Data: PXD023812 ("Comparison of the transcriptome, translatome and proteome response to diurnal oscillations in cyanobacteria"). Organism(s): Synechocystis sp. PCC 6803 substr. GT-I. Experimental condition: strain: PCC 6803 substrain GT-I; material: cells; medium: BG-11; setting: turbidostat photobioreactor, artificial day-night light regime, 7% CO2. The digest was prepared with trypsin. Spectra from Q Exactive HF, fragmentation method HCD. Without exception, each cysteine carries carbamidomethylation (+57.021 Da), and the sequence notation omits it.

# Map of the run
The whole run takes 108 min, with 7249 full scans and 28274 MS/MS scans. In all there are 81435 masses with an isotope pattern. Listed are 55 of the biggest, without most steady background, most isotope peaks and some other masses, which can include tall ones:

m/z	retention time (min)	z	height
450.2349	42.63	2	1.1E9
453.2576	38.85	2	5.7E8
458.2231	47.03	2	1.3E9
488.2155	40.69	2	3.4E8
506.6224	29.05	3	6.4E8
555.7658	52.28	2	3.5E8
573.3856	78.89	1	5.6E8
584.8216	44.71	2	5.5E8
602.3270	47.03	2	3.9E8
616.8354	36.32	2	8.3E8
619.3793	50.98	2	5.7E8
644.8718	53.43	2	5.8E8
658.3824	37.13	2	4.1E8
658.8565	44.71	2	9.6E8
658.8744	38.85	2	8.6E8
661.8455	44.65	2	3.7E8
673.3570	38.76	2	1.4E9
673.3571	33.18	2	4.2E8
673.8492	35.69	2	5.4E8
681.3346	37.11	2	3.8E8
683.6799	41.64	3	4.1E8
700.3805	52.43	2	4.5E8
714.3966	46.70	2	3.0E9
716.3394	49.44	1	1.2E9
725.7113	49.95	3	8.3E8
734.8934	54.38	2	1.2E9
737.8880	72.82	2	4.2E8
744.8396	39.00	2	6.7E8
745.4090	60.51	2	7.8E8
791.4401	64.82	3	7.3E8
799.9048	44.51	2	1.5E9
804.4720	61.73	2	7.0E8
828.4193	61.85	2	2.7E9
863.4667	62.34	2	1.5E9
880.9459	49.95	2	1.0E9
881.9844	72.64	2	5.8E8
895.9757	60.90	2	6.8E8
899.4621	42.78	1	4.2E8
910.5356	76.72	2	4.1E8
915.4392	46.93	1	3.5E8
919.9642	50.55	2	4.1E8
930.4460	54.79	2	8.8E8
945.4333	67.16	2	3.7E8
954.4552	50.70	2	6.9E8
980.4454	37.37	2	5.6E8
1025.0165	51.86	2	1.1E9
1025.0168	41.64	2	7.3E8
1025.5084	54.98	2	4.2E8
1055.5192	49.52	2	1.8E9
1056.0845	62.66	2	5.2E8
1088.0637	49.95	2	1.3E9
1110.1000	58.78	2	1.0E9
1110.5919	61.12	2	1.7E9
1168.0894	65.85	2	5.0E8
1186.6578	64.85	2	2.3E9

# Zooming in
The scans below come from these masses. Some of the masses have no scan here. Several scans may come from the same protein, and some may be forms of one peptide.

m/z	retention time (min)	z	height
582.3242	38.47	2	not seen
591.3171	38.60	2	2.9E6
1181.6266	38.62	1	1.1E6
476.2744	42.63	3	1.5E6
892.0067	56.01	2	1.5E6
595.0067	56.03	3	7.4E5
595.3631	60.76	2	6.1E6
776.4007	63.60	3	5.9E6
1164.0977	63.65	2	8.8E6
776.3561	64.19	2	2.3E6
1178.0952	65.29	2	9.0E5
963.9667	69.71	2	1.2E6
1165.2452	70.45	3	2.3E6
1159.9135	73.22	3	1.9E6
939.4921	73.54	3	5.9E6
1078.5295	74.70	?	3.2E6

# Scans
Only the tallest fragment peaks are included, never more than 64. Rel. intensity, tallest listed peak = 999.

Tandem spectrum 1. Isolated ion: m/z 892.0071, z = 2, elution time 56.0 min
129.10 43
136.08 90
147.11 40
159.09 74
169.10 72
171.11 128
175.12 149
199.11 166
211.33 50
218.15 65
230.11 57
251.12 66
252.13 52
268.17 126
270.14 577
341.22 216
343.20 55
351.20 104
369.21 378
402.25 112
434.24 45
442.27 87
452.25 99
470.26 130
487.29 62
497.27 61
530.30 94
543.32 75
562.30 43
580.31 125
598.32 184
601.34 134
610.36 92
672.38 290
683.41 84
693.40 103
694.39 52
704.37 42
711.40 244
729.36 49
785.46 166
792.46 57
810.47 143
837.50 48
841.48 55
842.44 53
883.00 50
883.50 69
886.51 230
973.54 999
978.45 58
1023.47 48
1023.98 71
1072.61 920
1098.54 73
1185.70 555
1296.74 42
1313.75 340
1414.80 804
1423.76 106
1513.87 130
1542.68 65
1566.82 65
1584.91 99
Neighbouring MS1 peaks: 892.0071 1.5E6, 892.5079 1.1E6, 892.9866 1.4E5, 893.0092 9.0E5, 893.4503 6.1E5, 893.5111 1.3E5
Likeliest peptide: TPAVTQLVSTIAAQGAVR
Estimated probability: 0.99
Protein: Bifunctional pantoate ligase/cytidylate kinase (panC/cmk, Q55074)
Identified fragments: int PA 169.10 | a2+ 171.11 | y1+ 175.12 | b2+ 199.11 | int TQ 230.11 | b3-H2O+ 252.13 | int PAV 268.17 | b3+ 270.14 | a4+ 341.22 | int TQL 343.20 | b4-H2O+ 351.20 | b4+ 369.21 | y4+ 402.25 | a5+ 442.27 | b5-H2O+ 452.25 | b5+ 470.26 | int PAVTQ 497.27 | y5+ 530.30 | b6-H2O+ 580.31 | b6+ 598.32 | y6+ 601.34 | int PAVTQL 610.36 | y7+ 672.38 | a7+ 683.41 | b7-H2O+ 693.40 | b7+ 711.40 | y8+ 785.46 | b8-H2O+ 792.46 | b8+ 810.47 | y17++ 841.48 | precursor-H2O++ 883.00 | precursor-NH3++ 883.50 | y9+ 886.51 | y10+ 973.54 | y11+ 1072.61 | y12+ 1185.70 | y13+ 1313.75 | y14+ 1414.80 | y15+ 1513.87 | y16+ 1584.91

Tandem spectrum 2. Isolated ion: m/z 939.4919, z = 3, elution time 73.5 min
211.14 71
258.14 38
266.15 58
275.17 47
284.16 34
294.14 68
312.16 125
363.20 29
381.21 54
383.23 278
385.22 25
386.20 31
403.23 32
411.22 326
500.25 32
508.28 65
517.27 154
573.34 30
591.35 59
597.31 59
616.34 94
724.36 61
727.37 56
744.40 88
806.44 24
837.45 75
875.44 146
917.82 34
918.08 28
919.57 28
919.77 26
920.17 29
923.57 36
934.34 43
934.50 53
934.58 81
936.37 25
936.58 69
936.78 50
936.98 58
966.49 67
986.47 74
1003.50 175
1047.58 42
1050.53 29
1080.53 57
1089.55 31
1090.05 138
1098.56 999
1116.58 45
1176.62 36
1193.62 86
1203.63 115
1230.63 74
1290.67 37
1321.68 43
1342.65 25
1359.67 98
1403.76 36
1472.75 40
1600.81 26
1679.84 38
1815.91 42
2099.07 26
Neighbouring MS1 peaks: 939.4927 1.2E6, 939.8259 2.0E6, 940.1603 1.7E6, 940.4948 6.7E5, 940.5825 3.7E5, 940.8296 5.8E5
Likeliest peptide: [Gln->pyro-Glu]-QSLVPLPPSVSQQIENIQMQVNQQK
Estimated probability: 0.99
Protein: Slr1600 protein (slr1600, P72985)
Identified fragments: int PL 211.14 | y2-NH3+ 258.14 | y2+ 275.17 | a3+ 284.16 | b3-H2O+ 294.14 | b3+ 312.16 | int PPSV 381.21 | a4+ 383.23 | y3-H2O+ 385.22 | y3-NH3+ 386.20 | y3+ 403.23 | b4+ 411.22 | y4-NH3+ 500.25 | b5+ 508.28 | y4+ 517.27 | int PLPPSV 591.35 | y5+ 616.34 | y6-NH3+ 727.37 | y6+ 744.40 | y7+ 875.44 | y8-NH3+ 986.47 | y8+ 1003.50 | y19-H2O++ 1089.55 | y19-NH3++ 1090.05 | y19++ 1098.56 | y9+ 1116.58 | y21++ 1203.63 | y10+ 1230.63 | y11-NH3+ 1342.65 | y11+ 1359.67 | y12+ 1472.75 | y13+ 1600.81 | y15+ 1815.91 | y18+ 2099.07

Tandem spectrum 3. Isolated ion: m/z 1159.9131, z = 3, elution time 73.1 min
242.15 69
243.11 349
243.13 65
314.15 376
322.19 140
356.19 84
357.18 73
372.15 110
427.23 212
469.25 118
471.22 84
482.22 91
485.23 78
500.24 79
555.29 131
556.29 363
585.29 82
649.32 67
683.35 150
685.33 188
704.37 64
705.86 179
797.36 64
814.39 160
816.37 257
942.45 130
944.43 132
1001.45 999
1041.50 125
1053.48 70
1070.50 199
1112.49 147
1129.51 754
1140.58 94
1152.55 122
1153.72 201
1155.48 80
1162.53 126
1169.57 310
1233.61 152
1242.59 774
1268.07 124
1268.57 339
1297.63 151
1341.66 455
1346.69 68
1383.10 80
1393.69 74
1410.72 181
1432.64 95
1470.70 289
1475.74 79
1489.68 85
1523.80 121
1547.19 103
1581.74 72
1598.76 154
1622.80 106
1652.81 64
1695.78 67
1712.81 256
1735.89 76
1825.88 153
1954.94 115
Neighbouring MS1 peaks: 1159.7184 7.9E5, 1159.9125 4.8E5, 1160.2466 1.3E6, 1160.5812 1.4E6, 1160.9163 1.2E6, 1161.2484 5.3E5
Likeliest peptide: NQALQQMQQVQLLELNQEVIQGQMESFFR
Estimated probability: 0.99
Protein: Slr1600 protein (slr1600, P72985)
Identified fragments: int LQ 242.15 | b2+ 243.11 | int LE 243.13 | b3+ 314.15 | y2+ 322.19 | int QQV 356.19 | int ELN 357.18 | int NQE 372.15 | b4+ 427.23 | y3+ 469.25 | int NQEV 471.22 | int ELNQ 485.23 | b5+ 555.29 | y4+ 556.29 | b6+ 683.35 | y5+ 685.33 | b7-NH3+ 797.36 | b7+ 814.39 | y6+ 816.37 | b8+ 942.45 | y7+ 944.43 | y8+ 1001.45 | b9-NH3+ 1053.48 | b9+ 1070.50 | y9-NH3+ 1112.49 | y9+ 1129.51 | b10-NH3+ 1152.55 | b10+ 1169.57 | y10+ 1242.59 | b11+ 1297.63 | y11+ 1341.66 | b12-NH3+ 1393.69 | b12+ 1410.72 | y12+ 1470.70 | b13+ 1523.80 | y13-NH3+ 1581.74 | y13+ 1598.76 | y14-NH3+ 1695.78 | y14+ 1712.81 | y15+ 1825.88 | y16+ 1954.94

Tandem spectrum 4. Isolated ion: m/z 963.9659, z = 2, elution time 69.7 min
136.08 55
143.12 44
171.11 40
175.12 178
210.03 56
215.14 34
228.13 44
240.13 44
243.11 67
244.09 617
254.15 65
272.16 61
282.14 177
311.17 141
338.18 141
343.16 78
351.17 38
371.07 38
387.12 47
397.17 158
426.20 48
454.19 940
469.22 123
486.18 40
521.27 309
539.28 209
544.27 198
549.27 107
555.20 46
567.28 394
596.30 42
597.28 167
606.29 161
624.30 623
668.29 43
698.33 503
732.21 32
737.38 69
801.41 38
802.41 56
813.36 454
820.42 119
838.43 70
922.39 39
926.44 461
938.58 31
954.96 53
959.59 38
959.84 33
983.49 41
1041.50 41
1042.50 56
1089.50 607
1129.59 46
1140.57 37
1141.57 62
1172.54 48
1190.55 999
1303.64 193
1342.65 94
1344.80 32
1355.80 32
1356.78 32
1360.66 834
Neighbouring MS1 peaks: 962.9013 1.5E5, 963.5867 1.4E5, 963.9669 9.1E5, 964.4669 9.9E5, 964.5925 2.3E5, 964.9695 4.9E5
Likeliest peptide: [Gln->pyro-Glu]-QVADGLGLTYLDTGAMYR
Estimated probability: 0.99
Protein: Bifunctional pantoate ligase/cytidylate kinase (panC/cmk, Q55074)
Identified fragments: immonium Y 136.08 | int VA-CO 143.12 | int VA 171.11 | y1+ 175.12 | int LT 215.14 | int GLG 228.13 | int ADG 244.09 | a3+ 254.15 | int GLT 272.16 | b3+ 282.14 | y2+ 338.18 | int VADG 343.16 | b4+ 397.17 | a5+ 426.20 | b5+ 454.19 | y3+ 469.22 | a6+ 539.28 | b6-H2O+ 549.27 | b6+ 567.28 | a7+ 596.30 | y5+ 597.28 | b7-H2O+ 606.29 | b7+ 624.30 | y6+ 698.33 | b8+ 737.38 | y7+ 813.36 | b9-H2O+ 820.42 | b9+ 838.43 | y8+ 926.44 | precursor-H2O++ 954.96 | b10-H2O+ 983.49 | y9+ 1089.50 | y10-H2O+ 1172.54 | y10+ 1190.55 | y11+ 1303.64 | y12-H2O+ 1342.65 | y12+ 1360.66

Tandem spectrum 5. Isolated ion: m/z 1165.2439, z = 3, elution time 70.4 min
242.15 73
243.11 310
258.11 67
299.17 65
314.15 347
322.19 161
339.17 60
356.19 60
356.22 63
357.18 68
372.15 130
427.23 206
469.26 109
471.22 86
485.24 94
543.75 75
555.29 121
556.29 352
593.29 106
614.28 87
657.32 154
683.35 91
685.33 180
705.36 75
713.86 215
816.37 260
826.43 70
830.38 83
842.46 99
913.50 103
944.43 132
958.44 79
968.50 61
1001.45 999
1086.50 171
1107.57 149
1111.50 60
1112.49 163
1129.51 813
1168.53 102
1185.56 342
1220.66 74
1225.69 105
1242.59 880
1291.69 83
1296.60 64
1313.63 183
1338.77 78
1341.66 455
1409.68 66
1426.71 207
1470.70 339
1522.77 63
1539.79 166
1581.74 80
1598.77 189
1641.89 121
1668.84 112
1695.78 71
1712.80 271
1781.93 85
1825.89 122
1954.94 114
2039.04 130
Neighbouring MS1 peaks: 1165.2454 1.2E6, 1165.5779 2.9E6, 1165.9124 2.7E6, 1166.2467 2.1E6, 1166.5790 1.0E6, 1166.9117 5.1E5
Against scan 3, this peptide measures about 15.99 Da heavier. Shared peaks include that scan's y9+, y10+, y11+, y12+, y13+, y14+, y15+ and y16+. Shifted by that mass: that scan's b7+ to 830.38, b8+ to 958.44, b9+ to 1086.50, b10+ to 1185.56, b11+ to 1313.63.
Likeliest peptide: NQALQQM[Oxidation]QQVQLLELNQEVIQGQMESFFR
Estimated probability: 0.99
Protein: Slr1600 protein (slr1600, P72985)
Identified fragments: int LQ 242.15 | b2+ 243.11 | int QE 258.11 | int IQG 299.17 | b3+ 314.15 | y2+ 322.19 | int ELN-H2O 339.17 | int QQV 356.19 | int LLE 356.22 | int ELN 357.18 | int NQE 372.15 | b4+ 427.23 | y3+ 469.26 | int NQEV 471.22 | int ELNQ 485.24 | b5+ 555.29 | y4+ 556.29 | b6+ 683.35 | y5+ 685.33 | y6+ 816.37 | b7+ 830.38 | y7+ 944.43 | b8+ 958.44 | y8+ 1001.45 | b9+ 1086.50 | y9-H2O+ 1111.50 | y9-NH3+ 1112.49 | y9+ 1129.51 | b10+ 1185.56 | y10+ 1242.59 | b11-NH3+ 1296.60 | b11+ 1313.63 | y11+ 1341.66 | b12-NH3+ 1409.68 | b12+ 1426.71 | y12+ 1470.70 | b13-NH3+ 1522.77 | b13+ 1539.79 | y13-NH3+ 1581.74 | y13+ 1598.77 | b14+ 1668.84 | y14-NH3+ 1695.78 | y14+ 1712.80 | b15+ 1781.93 | y15+ 1825.89 | y16+ 1954.94

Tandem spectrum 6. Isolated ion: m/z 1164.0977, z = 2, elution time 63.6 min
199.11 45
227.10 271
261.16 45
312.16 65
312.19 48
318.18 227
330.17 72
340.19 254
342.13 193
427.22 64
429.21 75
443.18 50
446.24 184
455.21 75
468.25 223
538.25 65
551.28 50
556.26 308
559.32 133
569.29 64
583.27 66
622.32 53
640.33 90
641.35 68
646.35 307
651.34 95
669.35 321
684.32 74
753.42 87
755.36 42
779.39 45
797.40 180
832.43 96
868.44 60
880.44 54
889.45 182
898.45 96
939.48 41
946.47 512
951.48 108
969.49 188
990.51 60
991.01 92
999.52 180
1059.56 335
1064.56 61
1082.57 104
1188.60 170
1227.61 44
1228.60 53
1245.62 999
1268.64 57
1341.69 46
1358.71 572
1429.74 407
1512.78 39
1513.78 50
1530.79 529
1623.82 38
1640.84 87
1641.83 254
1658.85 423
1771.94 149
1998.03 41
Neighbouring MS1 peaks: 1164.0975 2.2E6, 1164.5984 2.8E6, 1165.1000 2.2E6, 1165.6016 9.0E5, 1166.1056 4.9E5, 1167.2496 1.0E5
Likeliest peptide: LTDPEIQTALGELGGWSLQGNK
Estimated probability: 0.99
Protein: Putative pterin-4-alpha-carbinolamine dehydratase (ssl2296, P73790)
Identified fragments: int PE-CO 199.11 | int PE 227.10 | y2+ 261.16 | b3-H2O+ 312.16 | y3+ 318.18 | b3+ 330.17 | int PEI 340.19 | int DPE 342.13 | b4+ 427.22 | y4-NH3+ 429.21 | int TDPE 443.18 | y4+ 446.24 | int DPEI 455.21 | int PEIQ 468.25 | b5-H2O+ 538.25 | b5+ 556.26 | y5+ 559.32 | int PEIQT 569.29 | int PEIQTA 640.33 | a6+ 641.35 | y6+ 646.35 | b6-H2O+ 651.34 | b6+ 669.35 | b7-H2O+ 779.39 | b7+ 797.40 | y7+ 832.43 | b8-H2O+ 880.44 | y8+ 889.45 | b8+ 898.45 | y9+ 946.47 | b9-H2O+ 951.48 | b9+ 969.49 | y19-H2O++ 990.51 | y19-NH3++ 991.01 | y19++ 999.52 | y10+ 1059.56 | b10-H2O+ 1064.56 | b10+ 1082.57 | y11+ 1188.60 | y12-H2O+ 1227.61 | y12-NH3+ 1228.60 | y12+ 1245.62 | b12+ 1268.64 | y13-NH3+ 1341.69 | y13+ 1358.71 | y14+ 1429.74 | y15-H2O+ 1512.78 | y15-NH3+ 1513.78 | y15+ 1530.79 | y16-H2O+ 1640.84 | y16-NH3+ 1641.83 | y16+ 1658.85 | y17+ 1771.94 | y19+ 1998.03

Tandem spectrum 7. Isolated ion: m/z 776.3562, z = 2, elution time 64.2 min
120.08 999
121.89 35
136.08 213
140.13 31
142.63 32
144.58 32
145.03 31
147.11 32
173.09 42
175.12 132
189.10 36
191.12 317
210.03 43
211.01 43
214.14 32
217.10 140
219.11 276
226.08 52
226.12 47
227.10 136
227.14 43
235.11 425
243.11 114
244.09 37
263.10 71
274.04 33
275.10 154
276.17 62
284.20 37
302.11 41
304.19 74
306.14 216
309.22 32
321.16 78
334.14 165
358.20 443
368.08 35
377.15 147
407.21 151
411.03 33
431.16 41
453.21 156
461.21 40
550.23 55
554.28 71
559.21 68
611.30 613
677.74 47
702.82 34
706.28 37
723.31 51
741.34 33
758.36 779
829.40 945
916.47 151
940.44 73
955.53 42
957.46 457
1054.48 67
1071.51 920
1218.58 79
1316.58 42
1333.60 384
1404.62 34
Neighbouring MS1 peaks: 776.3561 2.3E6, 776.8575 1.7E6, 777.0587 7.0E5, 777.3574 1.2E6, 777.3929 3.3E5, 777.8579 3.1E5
Likeliest peptide: FAN[Deamidated]FNQAFGFMTR
Estimated probability: 0.99
Protein: Putative pterin-4-alpha-carbinolamine dehydratase (ssl2296, P73790)
Identified fragments: immonium F 120.08 | y1+ 175.12 | a2+ 191.12 | b2+ 219.11 | int N[Deamidated]F-CO 235.11 | int NQ 243.11 | int N[Deamidated]F 263.10 | y2+ 276.17 | a3+ 306.14 | b3+ 334.14 | int N[Deamidated]FN 377.15 | y3+ 407.21 | int FNQA 461.21 | y4+ 554.28 | y5+ 611.30 | y12++ 702.82 | b6-NH3+ 706.28 | b6+ 723.31 | y6-NH3+ 741.34 | y6+ 758.36 | y7+ 829.40 | y8-NH3+ 940.44 | y8+ 957.46 | y9-NH3+ 1054.48 | y9+ 1071.51 | y10+ 1218.58 | y11-NH3+ 1316.58 | y11+ 1333.60

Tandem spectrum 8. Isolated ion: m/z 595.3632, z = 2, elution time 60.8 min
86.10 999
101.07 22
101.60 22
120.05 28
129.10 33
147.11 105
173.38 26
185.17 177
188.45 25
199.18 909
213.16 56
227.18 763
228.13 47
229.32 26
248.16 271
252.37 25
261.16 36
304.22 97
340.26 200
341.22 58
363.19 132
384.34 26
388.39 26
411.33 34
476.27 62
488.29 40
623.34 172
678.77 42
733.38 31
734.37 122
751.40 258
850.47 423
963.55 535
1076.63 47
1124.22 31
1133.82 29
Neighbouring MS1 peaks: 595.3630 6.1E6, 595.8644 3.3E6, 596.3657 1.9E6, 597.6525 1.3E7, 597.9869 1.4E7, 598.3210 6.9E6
Likeliest peptide: LLLVQFLDTK
Estimated probability: 0.99
Protein: Carboxysome shell vertex protein CcmL (ccmL, P72759)
Identified fragments: immonium L/I 86.10 | immonium Q 101.07 | y1-H2O+ 129.10 | y1+ 147.11 | int LV-CO 185.17 | a2+ 199.18 | int LV 213.16 | b2+ 227.18 | int VQ 228.13 | y2+ 248.16 | int FL 261.16 | b3+ 340.26 | int LVQ 341.22 | y3+ 363.19 | y4+ 476.27 | int LVQF 488.29 | y5+ 623.34 | y6-H2O+ 733.38 | y6-NH3+ 734.37 | y6+ 751.40 | y7+ 850.47 | y8+ 963.55 | y9+ 1076.63

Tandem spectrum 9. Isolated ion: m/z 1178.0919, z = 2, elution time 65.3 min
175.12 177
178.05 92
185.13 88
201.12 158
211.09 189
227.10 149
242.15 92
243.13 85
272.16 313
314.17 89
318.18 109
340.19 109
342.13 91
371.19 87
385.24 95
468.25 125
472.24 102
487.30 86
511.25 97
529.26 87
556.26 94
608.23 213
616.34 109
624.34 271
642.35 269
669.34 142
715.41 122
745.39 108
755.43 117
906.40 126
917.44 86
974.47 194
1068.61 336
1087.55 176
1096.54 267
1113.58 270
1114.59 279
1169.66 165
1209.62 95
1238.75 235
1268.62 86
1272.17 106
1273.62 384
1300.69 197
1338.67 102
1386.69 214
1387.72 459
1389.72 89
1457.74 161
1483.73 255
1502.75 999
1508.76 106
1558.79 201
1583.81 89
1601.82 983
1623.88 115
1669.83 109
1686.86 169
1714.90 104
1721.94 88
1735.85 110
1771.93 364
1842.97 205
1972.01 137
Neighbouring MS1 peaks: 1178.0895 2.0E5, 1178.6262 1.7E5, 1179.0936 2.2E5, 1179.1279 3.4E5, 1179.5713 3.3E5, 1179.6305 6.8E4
Likeliest peptide: LTDPEIQTALGELGGWS[Formyl]LQGNK
Estimated probability: 0.35
Next best: another sequence or form [0.65]
Protein: Putative pterin-4-alpha-carbinolamine dehydratase (ssl2296, P73790), if the peptide is right
Identified fragments: y3+ 318.18 | b5+ 556.26 | b6+ 669.34 | y8+ 917.44 | y9+ 974.47 | y10+ 1087.55 | y12+ 1273.62 | y13+ 1386.69 | y14+ 1457.74 | y15+ 1558.79 | y16-NH3+ 1669.83 | y16+ 1686.86

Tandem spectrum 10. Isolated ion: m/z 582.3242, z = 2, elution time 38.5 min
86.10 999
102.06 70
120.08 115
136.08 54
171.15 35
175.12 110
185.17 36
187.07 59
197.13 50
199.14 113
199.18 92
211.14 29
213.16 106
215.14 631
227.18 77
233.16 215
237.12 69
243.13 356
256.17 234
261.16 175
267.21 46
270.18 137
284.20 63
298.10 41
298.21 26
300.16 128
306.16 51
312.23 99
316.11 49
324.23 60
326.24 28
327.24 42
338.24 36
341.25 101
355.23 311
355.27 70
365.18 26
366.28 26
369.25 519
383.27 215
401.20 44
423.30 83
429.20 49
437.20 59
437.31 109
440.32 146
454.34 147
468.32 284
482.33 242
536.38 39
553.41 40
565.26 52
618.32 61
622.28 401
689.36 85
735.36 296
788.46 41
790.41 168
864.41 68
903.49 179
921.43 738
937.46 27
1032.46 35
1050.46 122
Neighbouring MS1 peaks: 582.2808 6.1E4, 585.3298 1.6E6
Likeliest peptide: IFLTASVQER
Estimated probability: 0.99
Protein: Bifunctional pantoate ligase/cytidylate kinase (panC/cmk, Q55074)
Identified fragments: immonium L/I 86.10 | immonium E 102.06 | immonium F 120.08 | y1+ 175.12 | a2+ 233.16 | b2+ 261.16 | y5+ 618.32 | y6+ 689.36 | y7+ 790.41 | y8+ 903.49
Probable second peptide in the scan: LEGELGQMMR, charge 2, m/z 582.28; its peaks: b2+ 243.13 | b3+ 300.16 | y2+ 306.16 | b4+ 429.20 | y3+ 437.20 | y4+ 565.26 | y5+ 622.28 | y6+ 735.36 | y7+ 864.41 | y8+ 921.43

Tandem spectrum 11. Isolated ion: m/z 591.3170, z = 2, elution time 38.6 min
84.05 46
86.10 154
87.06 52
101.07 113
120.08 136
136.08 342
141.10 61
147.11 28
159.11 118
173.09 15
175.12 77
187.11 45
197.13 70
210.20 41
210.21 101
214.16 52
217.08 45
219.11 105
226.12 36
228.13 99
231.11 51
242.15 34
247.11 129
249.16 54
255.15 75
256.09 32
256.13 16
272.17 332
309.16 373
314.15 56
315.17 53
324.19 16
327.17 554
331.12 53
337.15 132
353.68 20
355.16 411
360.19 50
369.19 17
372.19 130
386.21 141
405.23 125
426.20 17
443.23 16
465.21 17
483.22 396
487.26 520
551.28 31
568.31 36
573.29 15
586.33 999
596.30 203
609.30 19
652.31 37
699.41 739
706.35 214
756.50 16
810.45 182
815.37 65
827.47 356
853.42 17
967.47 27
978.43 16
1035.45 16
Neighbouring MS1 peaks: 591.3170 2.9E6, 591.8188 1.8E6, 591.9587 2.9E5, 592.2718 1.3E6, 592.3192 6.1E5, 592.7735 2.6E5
Likeliest peptide: [Gln->pyro-Glu]-QGSVQIVTNPR
Estimated probability: 0.99
Protein: Ssr1600 protein (ssr1600, P74326)
Identified fragments: a1+ 84.05 | immonium L/I 86.10 | immonium N 87.06 | immonium Q 101.07 | int SV-CO 159.11 | y1+ 175.12 | int SV 187.11 | int QI-CO 214.16 | int VQ 228.13 | int QI 242.15 | y2-NH3+ 255.15 | b3+ 256.09 | y2+ 272.17 | int SVQ 315.17 | a4+ 327.17 | b4-H2O+ 337.15 | b4+ 355.16 | y3-NH3+ 369.19 | int GSVQ 372.19 | y3+ 386.21 | y7-H2O++ 405.23 | b5-H2O+ 465.21 | b5+ 483.22 | y4+ 487.26 | y5+ 586.33 | b6+ 596.30 | y6+ 699.41 | y7-NH3+ 810.45 | y7+ 827.47

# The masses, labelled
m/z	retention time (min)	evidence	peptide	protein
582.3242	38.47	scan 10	IFLTASVQER	panC/cmk
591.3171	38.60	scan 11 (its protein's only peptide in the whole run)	[Gln->pyro-Glu]-QGSVQIVTNPR	Ssr1600 protein (P74326) (rests on one peptide)
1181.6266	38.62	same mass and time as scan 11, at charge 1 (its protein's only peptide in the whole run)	[Gln->pyro-Glu]-QGSVQIVTNPR	Ssr1600 protein (P74326) (rests on one peptide)
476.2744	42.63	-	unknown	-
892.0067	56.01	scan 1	TPAVTQLVSTIAAQGAVR	panC/cmk
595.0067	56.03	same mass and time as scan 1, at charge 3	TPAVTQLVSTIAAQGAVR	panC/cmk
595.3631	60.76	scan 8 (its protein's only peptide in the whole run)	LLLVQFLDTK	ccmL (rests on one peptide)
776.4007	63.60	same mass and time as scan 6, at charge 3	LTDPEIQTALGELGGWSLQGNK	ssl2296
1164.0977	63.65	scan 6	LTDPEIQTALGELGGWSLQGNK	ssl2296
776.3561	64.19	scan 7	FAN[Deamidated]FNQAFGFMTR	ssl2296
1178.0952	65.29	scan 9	LTDPEIQTALGELGGWS[Formyl]LQGNK (only a guess)	ssl2296, if the peptide is right
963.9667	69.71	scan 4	[Gln->pyro-Glu]-QVADGLGLTYLDTGAMYR	panC/cmk
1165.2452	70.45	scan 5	NQALQQM[Oxidation]QQVQLLELNQEVIQGQMESFFR	Slr1600 protein (P72985)
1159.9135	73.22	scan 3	NQALQQMQQVQLLELNQEVIQGQMESFFR	Slr1600 protein (P72985)
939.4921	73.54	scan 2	[Gln->pyro-Glu]-QSLVPLPPSVSQQIENIQMQVNQQK	Slr1600 protein (P72985)
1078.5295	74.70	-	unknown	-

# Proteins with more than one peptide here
- Scans 1, 4 and 10: 3 peptides of Bifunctional pantoate ligase/cytidylate kinase (panC/cmk, Q55074). These scans cover residues 308-325, 379-396 and 431-440 of its 513 residues.
- Scans 2, 3 and 5: 2 peptides of Slr1600 protein (slr1600, P72985). These scans cover residues 60-84 and 92-120 of its 149 residues.
- Scans 6 and 7: 2 peptides of Putative pterin-4-alpha-carbinolamine dehydratase (ssl2296, P73790). These scans cover residues 7-28 and 35-47 of its 96 residues. Scan 9 may belong here too.